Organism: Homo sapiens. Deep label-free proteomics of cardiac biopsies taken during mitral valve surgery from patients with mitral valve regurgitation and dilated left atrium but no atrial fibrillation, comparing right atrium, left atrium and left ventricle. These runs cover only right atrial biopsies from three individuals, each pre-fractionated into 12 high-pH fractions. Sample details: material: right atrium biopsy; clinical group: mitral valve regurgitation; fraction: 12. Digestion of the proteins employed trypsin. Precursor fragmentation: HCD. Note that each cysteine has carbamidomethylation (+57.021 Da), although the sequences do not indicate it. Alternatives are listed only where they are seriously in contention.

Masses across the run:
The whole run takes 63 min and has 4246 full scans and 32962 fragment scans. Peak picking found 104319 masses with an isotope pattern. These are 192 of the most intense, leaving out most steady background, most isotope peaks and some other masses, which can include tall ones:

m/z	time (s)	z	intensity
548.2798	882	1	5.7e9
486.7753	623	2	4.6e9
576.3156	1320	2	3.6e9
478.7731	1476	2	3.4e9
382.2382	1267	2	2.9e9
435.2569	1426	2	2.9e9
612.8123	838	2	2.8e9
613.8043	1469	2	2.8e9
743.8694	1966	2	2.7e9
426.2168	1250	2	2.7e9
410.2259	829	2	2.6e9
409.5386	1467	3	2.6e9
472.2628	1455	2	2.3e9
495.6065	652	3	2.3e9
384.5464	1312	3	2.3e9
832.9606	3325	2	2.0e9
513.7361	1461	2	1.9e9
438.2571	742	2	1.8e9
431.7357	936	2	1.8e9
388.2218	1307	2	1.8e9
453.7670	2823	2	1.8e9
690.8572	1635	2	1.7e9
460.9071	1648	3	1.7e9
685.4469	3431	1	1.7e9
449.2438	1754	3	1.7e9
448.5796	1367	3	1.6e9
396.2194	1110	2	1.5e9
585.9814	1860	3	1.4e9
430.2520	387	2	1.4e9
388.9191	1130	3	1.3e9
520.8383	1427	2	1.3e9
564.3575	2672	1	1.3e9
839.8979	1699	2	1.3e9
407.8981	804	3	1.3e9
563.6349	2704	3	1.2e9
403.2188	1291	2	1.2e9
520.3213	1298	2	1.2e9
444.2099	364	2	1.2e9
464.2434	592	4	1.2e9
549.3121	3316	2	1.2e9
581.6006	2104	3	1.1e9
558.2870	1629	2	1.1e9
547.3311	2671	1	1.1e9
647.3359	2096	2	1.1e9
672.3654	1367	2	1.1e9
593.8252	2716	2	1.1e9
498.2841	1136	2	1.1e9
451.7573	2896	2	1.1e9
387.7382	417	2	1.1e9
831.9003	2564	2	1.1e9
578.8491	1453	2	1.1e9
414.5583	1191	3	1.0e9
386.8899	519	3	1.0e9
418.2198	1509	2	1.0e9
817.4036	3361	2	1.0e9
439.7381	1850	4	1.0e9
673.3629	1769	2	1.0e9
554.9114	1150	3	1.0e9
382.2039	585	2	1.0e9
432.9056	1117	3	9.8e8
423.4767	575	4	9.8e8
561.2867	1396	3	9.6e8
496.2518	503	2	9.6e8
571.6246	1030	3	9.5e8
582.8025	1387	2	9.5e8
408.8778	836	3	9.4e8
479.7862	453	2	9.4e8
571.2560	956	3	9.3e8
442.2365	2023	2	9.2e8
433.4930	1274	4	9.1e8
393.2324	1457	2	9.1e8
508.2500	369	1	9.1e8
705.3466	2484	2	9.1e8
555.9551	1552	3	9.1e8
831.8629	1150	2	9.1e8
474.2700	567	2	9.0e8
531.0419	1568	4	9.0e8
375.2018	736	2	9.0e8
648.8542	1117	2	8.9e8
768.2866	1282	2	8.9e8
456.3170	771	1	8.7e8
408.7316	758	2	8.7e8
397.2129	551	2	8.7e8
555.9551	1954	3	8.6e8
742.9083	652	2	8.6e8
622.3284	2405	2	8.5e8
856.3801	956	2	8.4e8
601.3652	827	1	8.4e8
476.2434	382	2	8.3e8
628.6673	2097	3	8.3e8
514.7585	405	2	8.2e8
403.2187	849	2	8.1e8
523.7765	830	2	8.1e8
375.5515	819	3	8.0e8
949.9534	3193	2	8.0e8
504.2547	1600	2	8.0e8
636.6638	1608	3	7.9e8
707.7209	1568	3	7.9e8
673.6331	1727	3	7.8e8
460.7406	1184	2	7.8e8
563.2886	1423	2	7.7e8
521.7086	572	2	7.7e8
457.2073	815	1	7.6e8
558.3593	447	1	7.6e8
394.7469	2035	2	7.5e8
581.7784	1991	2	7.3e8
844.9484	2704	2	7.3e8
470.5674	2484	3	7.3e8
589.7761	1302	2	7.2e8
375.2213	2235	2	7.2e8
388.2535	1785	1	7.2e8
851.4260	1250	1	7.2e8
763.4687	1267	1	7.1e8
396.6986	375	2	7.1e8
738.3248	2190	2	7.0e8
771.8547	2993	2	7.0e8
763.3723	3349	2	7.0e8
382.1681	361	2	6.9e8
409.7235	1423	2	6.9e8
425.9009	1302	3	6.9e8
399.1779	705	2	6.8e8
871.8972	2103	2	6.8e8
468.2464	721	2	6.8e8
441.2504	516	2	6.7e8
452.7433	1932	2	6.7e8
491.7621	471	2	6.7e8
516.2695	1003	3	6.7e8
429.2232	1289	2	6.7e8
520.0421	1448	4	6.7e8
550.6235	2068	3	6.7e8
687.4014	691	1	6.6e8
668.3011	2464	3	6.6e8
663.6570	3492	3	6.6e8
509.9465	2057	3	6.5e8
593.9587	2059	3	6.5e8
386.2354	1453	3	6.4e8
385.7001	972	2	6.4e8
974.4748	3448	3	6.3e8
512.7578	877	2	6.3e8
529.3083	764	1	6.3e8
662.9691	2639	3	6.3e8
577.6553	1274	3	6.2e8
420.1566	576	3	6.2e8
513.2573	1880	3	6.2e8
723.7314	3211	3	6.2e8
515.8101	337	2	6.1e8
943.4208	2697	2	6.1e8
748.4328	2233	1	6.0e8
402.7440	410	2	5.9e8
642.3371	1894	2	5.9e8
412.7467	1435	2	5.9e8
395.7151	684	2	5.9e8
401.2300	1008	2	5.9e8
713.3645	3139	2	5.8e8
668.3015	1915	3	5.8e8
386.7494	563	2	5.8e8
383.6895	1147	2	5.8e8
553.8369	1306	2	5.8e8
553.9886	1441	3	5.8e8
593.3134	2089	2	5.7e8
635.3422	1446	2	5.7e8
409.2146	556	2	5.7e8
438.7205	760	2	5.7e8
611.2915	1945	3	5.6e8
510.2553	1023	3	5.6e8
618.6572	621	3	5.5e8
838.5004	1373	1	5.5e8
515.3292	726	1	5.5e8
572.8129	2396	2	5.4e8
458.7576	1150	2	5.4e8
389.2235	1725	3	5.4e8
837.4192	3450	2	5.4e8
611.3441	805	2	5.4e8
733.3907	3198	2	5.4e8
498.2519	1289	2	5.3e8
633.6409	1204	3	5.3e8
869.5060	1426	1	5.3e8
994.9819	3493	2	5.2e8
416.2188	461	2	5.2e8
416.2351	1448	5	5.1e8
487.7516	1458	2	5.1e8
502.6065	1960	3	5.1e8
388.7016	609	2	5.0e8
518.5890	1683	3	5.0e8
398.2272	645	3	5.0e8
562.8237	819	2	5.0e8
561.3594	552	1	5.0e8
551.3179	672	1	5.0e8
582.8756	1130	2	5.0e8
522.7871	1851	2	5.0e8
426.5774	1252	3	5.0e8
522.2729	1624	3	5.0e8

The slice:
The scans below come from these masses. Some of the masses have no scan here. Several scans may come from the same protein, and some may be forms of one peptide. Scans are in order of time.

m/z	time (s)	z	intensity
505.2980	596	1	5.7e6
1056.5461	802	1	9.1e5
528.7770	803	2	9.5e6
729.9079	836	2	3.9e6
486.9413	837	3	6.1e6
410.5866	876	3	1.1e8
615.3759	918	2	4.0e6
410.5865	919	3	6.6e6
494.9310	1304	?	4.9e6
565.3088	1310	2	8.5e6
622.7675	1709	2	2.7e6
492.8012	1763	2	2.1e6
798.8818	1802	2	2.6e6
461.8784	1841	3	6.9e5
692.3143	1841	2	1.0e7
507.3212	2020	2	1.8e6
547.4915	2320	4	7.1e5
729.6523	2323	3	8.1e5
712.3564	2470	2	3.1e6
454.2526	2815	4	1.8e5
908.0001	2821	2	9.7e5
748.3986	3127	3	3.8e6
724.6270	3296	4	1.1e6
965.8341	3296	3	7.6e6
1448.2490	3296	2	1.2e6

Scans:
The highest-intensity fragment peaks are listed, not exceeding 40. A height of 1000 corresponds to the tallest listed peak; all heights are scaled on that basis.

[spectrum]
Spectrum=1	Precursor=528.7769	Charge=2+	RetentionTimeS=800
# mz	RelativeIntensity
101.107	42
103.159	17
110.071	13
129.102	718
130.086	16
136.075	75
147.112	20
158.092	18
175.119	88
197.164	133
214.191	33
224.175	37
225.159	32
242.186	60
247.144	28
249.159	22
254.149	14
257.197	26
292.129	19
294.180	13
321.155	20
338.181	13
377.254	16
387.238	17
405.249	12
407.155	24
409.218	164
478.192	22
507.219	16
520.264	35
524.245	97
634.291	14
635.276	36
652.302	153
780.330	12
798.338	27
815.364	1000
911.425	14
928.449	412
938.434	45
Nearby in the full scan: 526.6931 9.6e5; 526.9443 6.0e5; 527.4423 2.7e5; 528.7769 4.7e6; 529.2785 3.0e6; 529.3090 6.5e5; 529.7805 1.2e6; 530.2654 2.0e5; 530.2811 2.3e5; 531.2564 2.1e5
Annotation: 101.107 a1 | 136.075 immonium Y | 158.092 y1-NH3 | 175.119 y1 | 214.191 a2 | 224.175 b2-H2O | 225.159 b2-NH3 | 242.186 b2 | 292.129 internal-YQ | 321.155 y2-NH3 | 338.181 y2 | 377.254 a3 | 387.238 b3-H2O | 405.249 b3 | 407.155 internal-YQD | 409.218 y3 | 478.192 internal-YQDA | 507.219 y4-NH3 | 520.264 precursor-NH3 2+ | 524.245 y4 | 634.291 y5-H2O | 635.276 y5-NH3 | 652.302 y5 | 798.338 y6-NH3 | 815.364 y6 | 911.425 y7-NH3 | 928.449 y7
Top candidate: KIYQDAYR
Conf.: 99%
Other contenders: none
From: Transcription factor A, mitochondrial (TFAM, Q00059)

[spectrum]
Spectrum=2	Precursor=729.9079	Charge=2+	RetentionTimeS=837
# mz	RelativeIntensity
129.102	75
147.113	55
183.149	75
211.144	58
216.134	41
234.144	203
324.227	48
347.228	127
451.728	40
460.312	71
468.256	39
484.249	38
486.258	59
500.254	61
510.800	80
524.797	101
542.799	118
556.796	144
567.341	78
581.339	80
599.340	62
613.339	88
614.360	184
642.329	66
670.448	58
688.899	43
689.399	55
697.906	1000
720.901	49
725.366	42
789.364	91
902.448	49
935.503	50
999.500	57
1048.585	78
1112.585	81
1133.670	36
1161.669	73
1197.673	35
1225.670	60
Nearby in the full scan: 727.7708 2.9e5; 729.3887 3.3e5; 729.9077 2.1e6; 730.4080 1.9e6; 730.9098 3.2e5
Annotation: 129.102 y1-H2O | 147.113 y1 | 216.134 y2-H2O | 234.144 y2 | 324.227 internal-PIL | 347.228 y3 | 460.312 y4 | 500.254 b9 2+ | 556.796 b10 2+ | 613.339 b11 2+ | 642.329 b6 | 670.448 y6 | 697.906 precursor-CH4SO 2+ | 720.901 precursor-H2O 2+ | 725.366 b7-CH4SO | 789.364 b7 | 935.503 b9-CH4SO | 999.500 b9 | 1048.585 b10-CH4SO | 1112.585 b10 | 1161.669 b11-CH4SO | 1197.673 a11 | 1225.670 b11
Top candidate: GGRENKM[Oxidation]PILISK
Conf.: 99%
Other contenders: none
From: Alpha-1-syntrophin (SNTA1, Q13424)

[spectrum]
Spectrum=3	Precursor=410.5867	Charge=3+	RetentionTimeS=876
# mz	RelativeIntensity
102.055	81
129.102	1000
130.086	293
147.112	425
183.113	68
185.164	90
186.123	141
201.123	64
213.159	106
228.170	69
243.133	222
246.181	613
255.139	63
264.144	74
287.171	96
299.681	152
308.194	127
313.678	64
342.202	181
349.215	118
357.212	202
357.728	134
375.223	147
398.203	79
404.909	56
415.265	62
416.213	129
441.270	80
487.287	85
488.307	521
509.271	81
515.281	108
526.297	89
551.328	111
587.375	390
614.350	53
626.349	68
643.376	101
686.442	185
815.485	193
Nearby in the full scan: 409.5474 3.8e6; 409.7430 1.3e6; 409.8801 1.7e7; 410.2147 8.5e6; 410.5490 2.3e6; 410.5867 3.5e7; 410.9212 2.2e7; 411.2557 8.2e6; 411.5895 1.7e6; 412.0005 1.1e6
Annotation: 102.055 immonium E | 129.102 y1-H2O | 130.086 y1-NH3 | 147.112 y1 | 185.164 internal-VL-CO | 186.123 internal-GK | 213.159 internal-VL | 228.170 y2-H2O | 243.133 internal-LE | 246.181 y2 | 264.144 b5-NH3 2+ | 287.171 b3 | 313.678 b6-NH3 2+ | 342.202 internal-VLE | 357.212 y3-H2O | 375.223 y3 | 404.909 precursor-NH3 3+ | 415.265 b4 | 416.213 internal-TGKE | 441.270 internal-EVVL | 488.307 y4 | 526.297 b5-H2O | 551.328 y10 2+ | 587.375 y5 | 626.349 b6-NH3 | 643.376 b6 | 686.442 y6 | 815.485 y7
Top candidate: KTGKEVVLEVK
Conf.: 99%
Other contenders: none
From: Alpha-1-syntrophin (SNTA1, Q13424)

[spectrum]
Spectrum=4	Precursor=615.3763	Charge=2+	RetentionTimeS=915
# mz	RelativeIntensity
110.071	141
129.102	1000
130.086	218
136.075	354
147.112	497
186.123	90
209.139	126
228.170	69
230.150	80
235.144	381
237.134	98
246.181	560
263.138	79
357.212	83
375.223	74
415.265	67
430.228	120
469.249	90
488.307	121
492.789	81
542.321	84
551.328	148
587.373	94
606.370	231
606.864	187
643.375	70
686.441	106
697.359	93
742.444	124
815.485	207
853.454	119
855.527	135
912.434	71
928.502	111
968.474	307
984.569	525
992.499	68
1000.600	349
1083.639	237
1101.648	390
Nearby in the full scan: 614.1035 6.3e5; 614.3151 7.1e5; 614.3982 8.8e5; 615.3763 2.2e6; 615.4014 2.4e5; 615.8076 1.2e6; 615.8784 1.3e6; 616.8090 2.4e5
Same neutral mass as scan 3, in a different charge state. Shared peaks include that scan's y1, y2, y3, y4, y5, y6, y7 and y10 2+.
Annotation: 129.102 y1-H2O | 130.086 y1-NH3 | 147.112 y1 | 186.123 internal-GK | 228.170 y2-H2O | 230.150 b2 | 246.181 y2 | 357.212 y3-H2O | 375.223 y3 | 415.265 b4 | 488.307 y4 | 492.789 b9 2+ | 542.321 b10 2+ | 551.328 y10 2+ | 587.373 y5 | 606.370 precursor-H2O 2+ | 606.864 precursor-NH3 2+ | 643.375 b6 | 686.441 y6 | 742.444 b7 | 815.485 y7 | 855.527 b8 | 984.569 b9 | 1000.600 y9 | 1083.639 b10 | 1101.648 y10
Top candidate: KTGKEVVLEVK
Conf.: 99%
Other contenders: none
From: Alpha-1-syntrophin (SNTA1, Q13424)

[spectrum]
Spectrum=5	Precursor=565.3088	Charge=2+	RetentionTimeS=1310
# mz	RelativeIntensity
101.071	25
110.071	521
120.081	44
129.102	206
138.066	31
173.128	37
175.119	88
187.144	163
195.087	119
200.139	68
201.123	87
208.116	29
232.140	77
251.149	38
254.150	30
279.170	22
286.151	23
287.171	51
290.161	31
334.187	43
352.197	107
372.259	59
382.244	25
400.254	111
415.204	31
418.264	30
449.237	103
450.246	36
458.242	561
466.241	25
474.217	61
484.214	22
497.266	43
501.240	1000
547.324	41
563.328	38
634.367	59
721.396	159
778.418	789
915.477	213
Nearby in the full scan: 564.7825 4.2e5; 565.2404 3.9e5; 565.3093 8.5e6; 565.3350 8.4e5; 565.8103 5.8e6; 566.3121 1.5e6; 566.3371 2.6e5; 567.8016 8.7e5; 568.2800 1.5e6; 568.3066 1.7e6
Annotation: 101.071 immonium Q | 110.071 immonium H | 120.081 immonium F | 175.119 y1 | 187.144 a2 | 195.087 internal-HG | 251.149 internal-LH | 286.151 y2-NH3 | 334.187 b3-H2O | 352.197 b3 | 449.237 y8-H2O 2+ | 450.246 y3 | 458.242 y8 2+ | 563.328 y4 | 634.367 y5 | 721.396 y6 | 778.418 y7 | 915.477 y8
Top candidate: TLHGSALFQR
Conf.: 99%
Other contenders: none
From: Polyribonucleotide nucleotidyltransferase 1, mitochondrial (PNPT1, Q8TCS8)

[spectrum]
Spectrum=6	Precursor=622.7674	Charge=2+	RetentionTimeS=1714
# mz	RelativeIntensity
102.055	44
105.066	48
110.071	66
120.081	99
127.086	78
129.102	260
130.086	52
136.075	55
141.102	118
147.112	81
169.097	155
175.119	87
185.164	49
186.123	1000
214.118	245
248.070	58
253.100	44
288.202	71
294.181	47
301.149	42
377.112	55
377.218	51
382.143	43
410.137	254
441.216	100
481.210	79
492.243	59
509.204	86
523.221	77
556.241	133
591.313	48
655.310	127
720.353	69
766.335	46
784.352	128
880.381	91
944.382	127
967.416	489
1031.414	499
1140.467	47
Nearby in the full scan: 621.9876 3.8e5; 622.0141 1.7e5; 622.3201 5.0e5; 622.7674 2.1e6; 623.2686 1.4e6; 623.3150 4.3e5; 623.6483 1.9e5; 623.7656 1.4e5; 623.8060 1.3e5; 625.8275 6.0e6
Annotation: 102.055 immonium E | 120.081 immonium F | 129.102 y1-H2O | 130.086 y1-NH3 | 147.112 y1 | 186.123 a2 | 214.118 b2 | 248.070 internal-SC | 294.181 y2 | 301.149 b3 | 377.112 internal-SCE | 377.218 y3-CH4SO | 410.137 internal-DM[Oxidation]F | 441.216 y3 | 492.243 y4-CH4SO | 509.204 internal-VDM[Oxidation]F | 556.241 y4 | 591.313 y5-CH4SO | 655.310 y5 | 720.353 y6-CH4SO | 766.335 y6-H2O | 784.352 y6 | 880.381 y7-CH4SO | 944.382 y7 | 967.416 y8-CH4SO | 1031.414 y8
Top candidate: NVSCEVDM[Oxidation]FK
Conf.: 99%
Other contenders: none
From: Polyribonucleotide nucleotidyltransferase 1, mitochondrial (PNPT1, Q8TCS8)

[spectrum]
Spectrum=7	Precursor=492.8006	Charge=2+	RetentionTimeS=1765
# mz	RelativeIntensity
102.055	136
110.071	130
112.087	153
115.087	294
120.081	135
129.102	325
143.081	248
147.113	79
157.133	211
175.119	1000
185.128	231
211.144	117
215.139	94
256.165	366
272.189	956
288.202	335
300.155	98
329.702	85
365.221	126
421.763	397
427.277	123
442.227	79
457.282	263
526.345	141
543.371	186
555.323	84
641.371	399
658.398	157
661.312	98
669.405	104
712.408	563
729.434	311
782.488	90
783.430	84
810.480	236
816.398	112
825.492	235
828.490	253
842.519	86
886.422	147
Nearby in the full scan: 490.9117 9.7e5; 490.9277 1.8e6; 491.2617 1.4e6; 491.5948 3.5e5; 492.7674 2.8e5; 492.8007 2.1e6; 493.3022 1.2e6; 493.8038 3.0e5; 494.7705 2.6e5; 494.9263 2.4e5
Annotation: 112.087 immonium R-NH3 | 115.087 a2 | 143.081 b2 | 157.133 internal-AL-CO | 175.119 y1 | 185.128 internal-AL | 256.165 b3 | 272.189 y4 2+ | 300.155 internal-LAD | 329.702 y5 2+ | 365.221 y6 2+ | 421.763 y7 2+ | 427.277 y3-NH3 | 442.227 b5 | 457.282 y8 2+ | 526.345 y4-NH3 | 543.371 y4 | 641.371 y5-NH3 | 658.398 y5 | 712.408 y6-NH3 | 729.434 y6 | 782.488 a8 | 810.480 b8 | 825.492 y7-NH3 | 842.519 y7
Top candidate: AALADVLRR
Conf.: 99%
Other contenders: none
From: Echinoderm microtubule-associated protein-like 4 (EML4, Q9HC35)

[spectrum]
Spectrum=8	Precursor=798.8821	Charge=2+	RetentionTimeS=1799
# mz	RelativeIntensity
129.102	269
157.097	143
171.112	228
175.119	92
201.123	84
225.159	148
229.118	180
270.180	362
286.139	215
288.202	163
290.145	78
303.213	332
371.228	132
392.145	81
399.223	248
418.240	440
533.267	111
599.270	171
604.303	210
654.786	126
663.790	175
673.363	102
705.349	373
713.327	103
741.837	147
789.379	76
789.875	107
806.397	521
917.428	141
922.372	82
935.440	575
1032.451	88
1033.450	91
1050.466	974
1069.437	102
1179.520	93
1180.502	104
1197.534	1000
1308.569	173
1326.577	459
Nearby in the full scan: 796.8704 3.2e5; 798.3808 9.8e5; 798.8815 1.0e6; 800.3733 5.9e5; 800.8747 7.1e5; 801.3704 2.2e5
Annotation: none
Top candidate: no confident match
A peptide near this m/z would explain some peaks: LGVEFDETTADDRK, 2+, precursor 798.38. Ions: 171.112 b2 | 270.180 b3 | 303.213 y2 | 399.223 b4 | 418.240 y3 | 533.267 y4 | 604.303 y5 | 705.349 y6 | 806.397 y7 | 935.440 y8 | 1050.466 y9 | 1197.534 y10 | 1326.577 y11

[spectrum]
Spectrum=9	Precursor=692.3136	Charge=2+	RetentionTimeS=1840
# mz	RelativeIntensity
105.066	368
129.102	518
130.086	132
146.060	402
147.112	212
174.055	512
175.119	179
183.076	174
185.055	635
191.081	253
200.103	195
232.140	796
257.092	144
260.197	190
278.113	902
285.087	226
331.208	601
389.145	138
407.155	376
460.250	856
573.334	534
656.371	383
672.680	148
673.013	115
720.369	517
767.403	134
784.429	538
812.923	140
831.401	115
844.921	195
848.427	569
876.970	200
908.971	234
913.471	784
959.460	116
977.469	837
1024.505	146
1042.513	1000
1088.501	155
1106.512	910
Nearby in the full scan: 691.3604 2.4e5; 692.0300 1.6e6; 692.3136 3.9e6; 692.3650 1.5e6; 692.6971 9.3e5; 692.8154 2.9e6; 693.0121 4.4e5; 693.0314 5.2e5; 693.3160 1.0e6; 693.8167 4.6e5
Annotation: 175.119 y1 | 232.140 y2 | 278.113 b2 | 331.208 y3 | 389.145 b3-H2O | 407.155 b3 | 460.250 y4 | 573.334 y5 | 656.371 y6-CH4SO | 720.369 y6 | 784.429 y7-CH4SO | 831.401 y7-NH3 | 848.427 y7 | 913.471 y8-CH4SO | 959.460 y8-H2O | 977.469 y8 | 1042.513 y9-CH4SO | 1088.501 y9-H2O | 1106.512 y9
Top candidate: SW[Trp->Kynurenin]EEQM[Oxidation]IEVGR
Conf.: 90%
Other contenders: none
From: Transcription factor A, mitochondrial (TFAM, Q00059)

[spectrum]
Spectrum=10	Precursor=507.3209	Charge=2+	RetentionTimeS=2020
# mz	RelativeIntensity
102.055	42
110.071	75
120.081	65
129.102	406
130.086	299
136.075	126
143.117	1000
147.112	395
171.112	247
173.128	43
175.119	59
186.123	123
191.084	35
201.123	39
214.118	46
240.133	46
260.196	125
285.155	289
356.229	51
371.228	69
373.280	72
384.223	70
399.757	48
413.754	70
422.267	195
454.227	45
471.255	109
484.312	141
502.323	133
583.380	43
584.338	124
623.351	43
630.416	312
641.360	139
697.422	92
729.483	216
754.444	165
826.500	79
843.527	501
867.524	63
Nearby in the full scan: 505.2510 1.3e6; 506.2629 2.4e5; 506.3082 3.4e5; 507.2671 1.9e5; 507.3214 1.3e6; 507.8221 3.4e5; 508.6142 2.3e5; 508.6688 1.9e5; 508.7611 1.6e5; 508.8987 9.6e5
Annotation: 102.055 immonium E | 129.102 y1-H2O | 130.086 y1-NH3 | 143.117 a2 | 147.112 y1 | 171.112 b2 | 186.123 internal-NV-CO | 214.118 internal-NV | 260.196 y2 | 285.155 b3 | 356.229 a4 | 371.228 internal-KEI | 373.280 y3 | 384.223 b4 | 413.754 y7-NH3 2+ | 422.267 y7 2+ | 471.255 internal-NVKE | 484.312 y4-H2O | 502.323 y4 | 623.351 b6-H2O | 630.416 y5 | 641.360 b6 | 729.483 y6 | 754.444 b7 | 826.500 y7-NH3 | 843.527 y7 | 867.524 b8
Top candidate: GINVKEILK
Conf.: 99%
Other contenders: none
From: Neurobeachin (NBEA, Q8NFP9)

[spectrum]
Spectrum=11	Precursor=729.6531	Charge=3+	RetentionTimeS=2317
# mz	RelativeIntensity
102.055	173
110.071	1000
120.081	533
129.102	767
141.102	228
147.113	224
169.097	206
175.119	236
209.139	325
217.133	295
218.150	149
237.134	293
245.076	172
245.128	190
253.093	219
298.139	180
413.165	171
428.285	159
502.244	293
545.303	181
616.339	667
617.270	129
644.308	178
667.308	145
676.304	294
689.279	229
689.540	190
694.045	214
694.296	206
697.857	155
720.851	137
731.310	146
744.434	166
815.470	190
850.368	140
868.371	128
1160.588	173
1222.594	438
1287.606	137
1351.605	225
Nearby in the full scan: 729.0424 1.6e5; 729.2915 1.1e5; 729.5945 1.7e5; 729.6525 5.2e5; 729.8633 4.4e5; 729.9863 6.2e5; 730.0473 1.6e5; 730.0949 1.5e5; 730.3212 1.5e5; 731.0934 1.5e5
Annotation: 102.055 immonium E | 110.071 immonium H | 120.081 immonium F | 129.102 y1-H2O | 147.113 y1 | 217.133 a2 | 218.150 y2 | 245.128 b2 | 298.139 internal-PAE | 413.165 internal-PAED | 502.244 y4 | 617.270 y5 | 644.308 y12-CH4SO 2+ | 676.304 y12 2+ | 689.279 b6 | 731.310 y6 | 868.371 y7 | 1287.606 y12-CH4SO | 1351.605 y12
Top candidate: FPAEDEFPDLSAHNN[Deamidated]HM[Oxidation]AK
Conf.: 85%
Other contenders: FPAEDEFPDLSAHN[Deamidated]NHM[Oxidation]AK, probability 10%
From: Creatine kinase B-type (CKB, P12277)

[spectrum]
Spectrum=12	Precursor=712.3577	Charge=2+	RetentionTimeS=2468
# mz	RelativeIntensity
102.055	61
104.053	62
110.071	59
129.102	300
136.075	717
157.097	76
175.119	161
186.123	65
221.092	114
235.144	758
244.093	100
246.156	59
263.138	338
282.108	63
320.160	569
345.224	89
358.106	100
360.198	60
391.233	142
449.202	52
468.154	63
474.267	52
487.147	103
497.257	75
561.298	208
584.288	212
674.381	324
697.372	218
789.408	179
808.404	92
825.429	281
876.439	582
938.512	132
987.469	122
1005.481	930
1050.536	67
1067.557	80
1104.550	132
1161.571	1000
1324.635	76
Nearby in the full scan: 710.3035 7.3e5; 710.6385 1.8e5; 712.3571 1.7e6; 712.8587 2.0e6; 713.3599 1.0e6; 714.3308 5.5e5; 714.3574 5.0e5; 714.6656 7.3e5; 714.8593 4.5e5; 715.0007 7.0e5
Annotation: 102.055 immonium E | 129.102 internal-GV-CO | 136.075 immonium Y | 157.097 internal-GV | 175.119 y1 | 221.092 internal-YG | 235.144 a2 | 246.156 y2 | 263.138 b2 | 320.160 b3 | 345.224 y3 | 449.202 internal-YGVE | 474.267 y4 | 561.298 y5 | 674.381 y6 | 789.408 y7 | 876.439 y8 | 987.469 y9-H2O | 1005.481 y9 | 1104.550 y10 | 1161.571 y11 | 1324.635 y12
Top candidate: VYGVESDLSEVAR
Conf.: 99%
Other contenders: none
From: Diphosphomevalonate decarboxylase (MVD, P53602)

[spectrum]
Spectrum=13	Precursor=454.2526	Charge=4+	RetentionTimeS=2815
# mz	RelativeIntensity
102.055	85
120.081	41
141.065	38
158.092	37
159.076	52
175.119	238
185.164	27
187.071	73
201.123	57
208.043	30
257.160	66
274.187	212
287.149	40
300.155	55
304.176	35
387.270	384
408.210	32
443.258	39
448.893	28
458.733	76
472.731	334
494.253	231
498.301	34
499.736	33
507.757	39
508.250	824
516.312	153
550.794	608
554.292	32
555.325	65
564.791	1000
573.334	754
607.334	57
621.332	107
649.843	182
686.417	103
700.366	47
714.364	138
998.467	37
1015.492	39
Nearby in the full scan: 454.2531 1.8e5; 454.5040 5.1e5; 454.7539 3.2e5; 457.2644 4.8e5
Annotation: 102.055 immonium E | 120.081 immonium F | 158.092 y1-NH3 | 159.076 internal-GE-CO | 175.119 y1 | 187.071 internal-GE | 257.160 y2-NH3 | 274.187 y2 | 287.149 b2-NH3 | 300.155 internal-LGE | 304.176 b2 | 387.270 y3 | 408.210 b6 2+ | 472.731 b7 2+ | 498.301 y4-H2O | 499.736 b8-NH3 2+ | 508.250 b8 2+ | 516.312 y4 | 555.325 y5-H2O | 564.791 b9 2+ | 573.334 y5 | 621.332 b10 2+ | 649.843 b11 2+ | 686.417 y6 | 714.364 b12 2+ | 998.467 b8-NH3 | 1015.492 b8
Top candidate: FRPREEEALLGEIVR
Conf.: 99%
Other contenders: none
From: Ras-interacting protein 1 (RASIP1, Q5U651)

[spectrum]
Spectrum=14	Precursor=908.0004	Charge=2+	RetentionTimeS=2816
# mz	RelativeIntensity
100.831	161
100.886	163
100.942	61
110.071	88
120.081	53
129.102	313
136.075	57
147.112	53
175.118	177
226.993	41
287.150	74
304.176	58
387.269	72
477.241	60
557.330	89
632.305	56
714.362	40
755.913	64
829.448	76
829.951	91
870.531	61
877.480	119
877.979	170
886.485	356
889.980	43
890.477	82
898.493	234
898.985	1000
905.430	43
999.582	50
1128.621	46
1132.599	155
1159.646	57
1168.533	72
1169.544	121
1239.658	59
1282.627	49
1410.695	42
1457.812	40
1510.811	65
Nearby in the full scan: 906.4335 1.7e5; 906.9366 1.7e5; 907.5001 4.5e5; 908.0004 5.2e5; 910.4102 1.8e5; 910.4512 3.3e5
Annotation: 120.081 immonium F | 175.118 y1 | 287.150 b2-NH3 | 304.176 b2 | 387.269 y3 | 557.330 b4 | 714.362 b12 2+ | 755.913 y13 2+ | 870.531 y8 | 898.493 precursor-H2O 2+ | 898.985 precursor-NH3 2+ | 999.582 y9 | 1128.621 y10 | 1239.658 y11-H2O | 1410.695 b12-NH3 | 1510.811 y13
Top candidate: FRPREEEALLGEIVR picked at isotope +1
Conf.: 99%
Other contenders: none
From: Ras-interacting protein 1 (RASIP1, Q5U651)

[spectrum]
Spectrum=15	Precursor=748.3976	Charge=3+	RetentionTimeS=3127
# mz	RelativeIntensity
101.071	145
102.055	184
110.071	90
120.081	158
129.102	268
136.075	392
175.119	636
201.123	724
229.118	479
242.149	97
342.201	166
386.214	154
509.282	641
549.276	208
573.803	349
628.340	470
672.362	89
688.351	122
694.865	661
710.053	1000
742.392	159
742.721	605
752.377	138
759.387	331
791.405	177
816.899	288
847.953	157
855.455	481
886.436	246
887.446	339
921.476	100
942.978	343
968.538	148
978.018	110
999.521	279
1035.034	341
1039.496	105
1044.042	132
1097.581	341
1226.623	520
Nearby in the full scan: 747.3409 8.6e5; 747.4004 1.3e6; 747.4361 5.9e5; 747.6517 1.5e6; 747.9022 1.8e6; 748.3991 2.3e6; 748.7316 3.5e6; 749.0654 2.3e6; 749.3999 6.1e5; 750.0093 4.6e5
Annotation: 101.071 immonium Q | 102.055 immonium E | 136.075 immonium Y | 175.119 y1 | 201.123 a2 | 229.118 b2 | 242.149 internal-LQ | 342.201 b3 | 386.214 y3 | 509.282 y8 2+ | 549.276 y4 | 573.803 y9 2+ | 672.362 y16 3+ | 688.351 y5-NH3 | 694.865 y11 2+ | 710.053 y17 3+ | 742.392 precursor-H2O 3+ | 742.721 precursor-NH3 3+ | 752.377 y12 2+ | 759.387 y6-NH3 | 816.899 y13 2+ | 847.953 b14 2+ | 855.455 b7 | 886.436 y14-NH3 2+ | 887.446 y7-NH3 | 942.978 y15-NH3 2+ | 968.538 b8 | 978.018 b16 2+ | 999.521 y16-NH3 2+ | 1035.034 b17 2+ | 1097.581 b9 | 1226.623 b10
Top candidate: DIILREDLEELQARYPNR
Conf.: 99%
Other contenders: none
From: NADH-cytochrome b5 reductase 1 (CYB5R1, Q9UHQ9)

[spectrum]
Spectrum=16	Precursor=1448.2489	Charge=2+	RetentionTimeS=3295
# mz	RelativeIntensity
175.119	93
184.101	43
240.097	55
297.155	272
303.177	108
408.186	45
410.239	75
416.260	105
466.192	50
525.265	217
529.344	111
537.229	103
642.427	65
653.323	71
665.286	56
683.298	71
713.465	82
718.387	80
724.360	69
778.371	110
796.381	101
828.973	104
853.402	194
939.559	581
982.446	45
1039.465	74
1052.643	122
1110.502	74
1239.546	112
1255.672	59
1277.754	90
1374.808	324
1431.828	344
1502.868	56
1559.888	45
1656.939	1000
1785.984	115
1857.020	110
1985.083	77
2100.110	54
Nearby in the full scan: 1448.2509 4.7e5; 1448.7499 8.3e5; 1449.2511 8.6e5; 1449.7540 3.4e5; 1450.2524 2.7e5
Annotation: 175.119 y1 | 240.097 b2-H2O | 297.155 internal-PAQ | 303.177 y2 | 410.239 internal-PAQL | 416.260 y3 | 466.192 b4-H2O | 525.265 internal-PAQLN[Deamidated] | 529.344 y4 | 537.229 b5-H2O | 642.427 y5 | 665.286 b6-H2O | 683.298 b6 | 713.465 y6 | 778.371 b7-H2O | 796.381 b7 | 828.973 y16 2+ | 939.559 y8 | 1039.465 b10 | 1052.643 y9 | 1110.502 b11 | 1239.546 b12 | 1277.754 y11 | 1374.808 y12 | 1431.828 y13 | 1502.868 y14 | 1559.888 y15 | 1656.939 y16 | 1785.984 y17 | 1857.020 y18 | 1985.083 y20 | 2100.110 y21
Top candidate: EQEPAQLN[Deamidated]GAAEPGAGPPQLPEALLLQR
Conf.: 98%
Other contenders: none
From: Alpha-1-syntrophin (SNTA1, Q13424)

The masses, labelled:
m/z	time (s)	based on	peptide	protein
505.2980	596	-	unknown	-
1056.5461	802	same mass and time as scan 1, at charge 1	KIYQDAYR	TFAM
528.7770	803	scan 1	KIYQDAYR	TFAM
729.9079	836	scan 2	GGRENKM[Oxidation]PILISK	SNTA1
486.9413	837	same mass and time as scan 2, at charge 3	GGRENKM[Oxidation]PILISK	SNTA1
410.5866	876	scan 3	KTGKEVVLEVK	SNTA1
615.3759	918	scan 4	KTGKEVVLEVK	SNTA1
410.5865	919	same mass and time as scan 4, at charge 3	KTGKEVVLEVK	SNTA1
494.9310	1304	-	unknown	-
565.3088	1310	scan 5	TLHGSALFQR	PNPT1
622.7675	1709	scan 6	NVSCEVDM[Oxidation]FK	PNPT1
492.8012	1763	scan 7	AALADVLRR	EML4
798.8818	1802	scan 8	unknown	-
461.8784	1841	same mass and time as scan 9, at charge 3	SW[Trp->Kynurenin]EEQM[Oxidation]IEVGR	TFAM
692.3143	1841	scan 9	SW[Trp->Kynurenin]EEQM[Oxidation]IEVGR	TFAM
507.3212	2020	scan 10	GINVKEILK	NBEA
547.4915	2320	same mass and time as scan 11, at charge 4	FPAEDEFPDLSAHNN[Deamidated]HM[Oxidation]AK (site uncertain)	CKB
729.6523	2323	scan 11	FPAEDEFPDLSAHNN[Deamidated]HM[Oxidation]AK (site uncertain)	CKB
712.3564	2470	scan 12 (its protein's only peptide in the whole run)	VYGVESDLSEVAR	MVD (rests on one peptide)
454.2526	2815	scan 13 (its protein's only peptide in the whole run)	FRPREEEALLGEIVR	RASIP1 (rests on one peptide)
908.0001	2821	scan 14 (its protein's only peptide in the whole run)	FRPREEEALLGEIVR picked at isotope +1	RASIP1 (rests on one peptide)
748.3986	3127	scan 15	DIILREDLEELQARYPNR	CYB5R1
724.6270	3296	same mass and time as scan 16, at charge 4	EQEPAQLN[Deamidated]GAAEPGAGPPQLPEALLLQR	SNTA1
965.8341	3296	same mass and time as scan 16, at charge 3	EQEPAQLN[Deamidated]GAAEPGAGPPQLPEALLLQR	SNTA1
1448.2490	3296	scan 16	EQEPAQLN[Deamidated]GAAEPGAGPPQLPEALLLQR	SNTA1

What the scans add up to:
- Scans 1 and 9: 2 peptides of Transcription factor A, mitochondrial (TFAM, Q00059). These scans cover residues 97-104 and 217-227 of its 246 residues.
- Scans 2, 3, 4 and 16: 3 peptides of Alpha-1-syntrophin (SNTA1, Q13424). These scans cover residues 58-85, 104-116 and 157-167 of its 505 residues.
- Scans 5 and 6: 2 peptides of Polyribonucleotide nucleotidyltransferase 1, mitochondrial (PNPT1, Q8TCS8). These scans cover residues 369-388 of its 783 residues.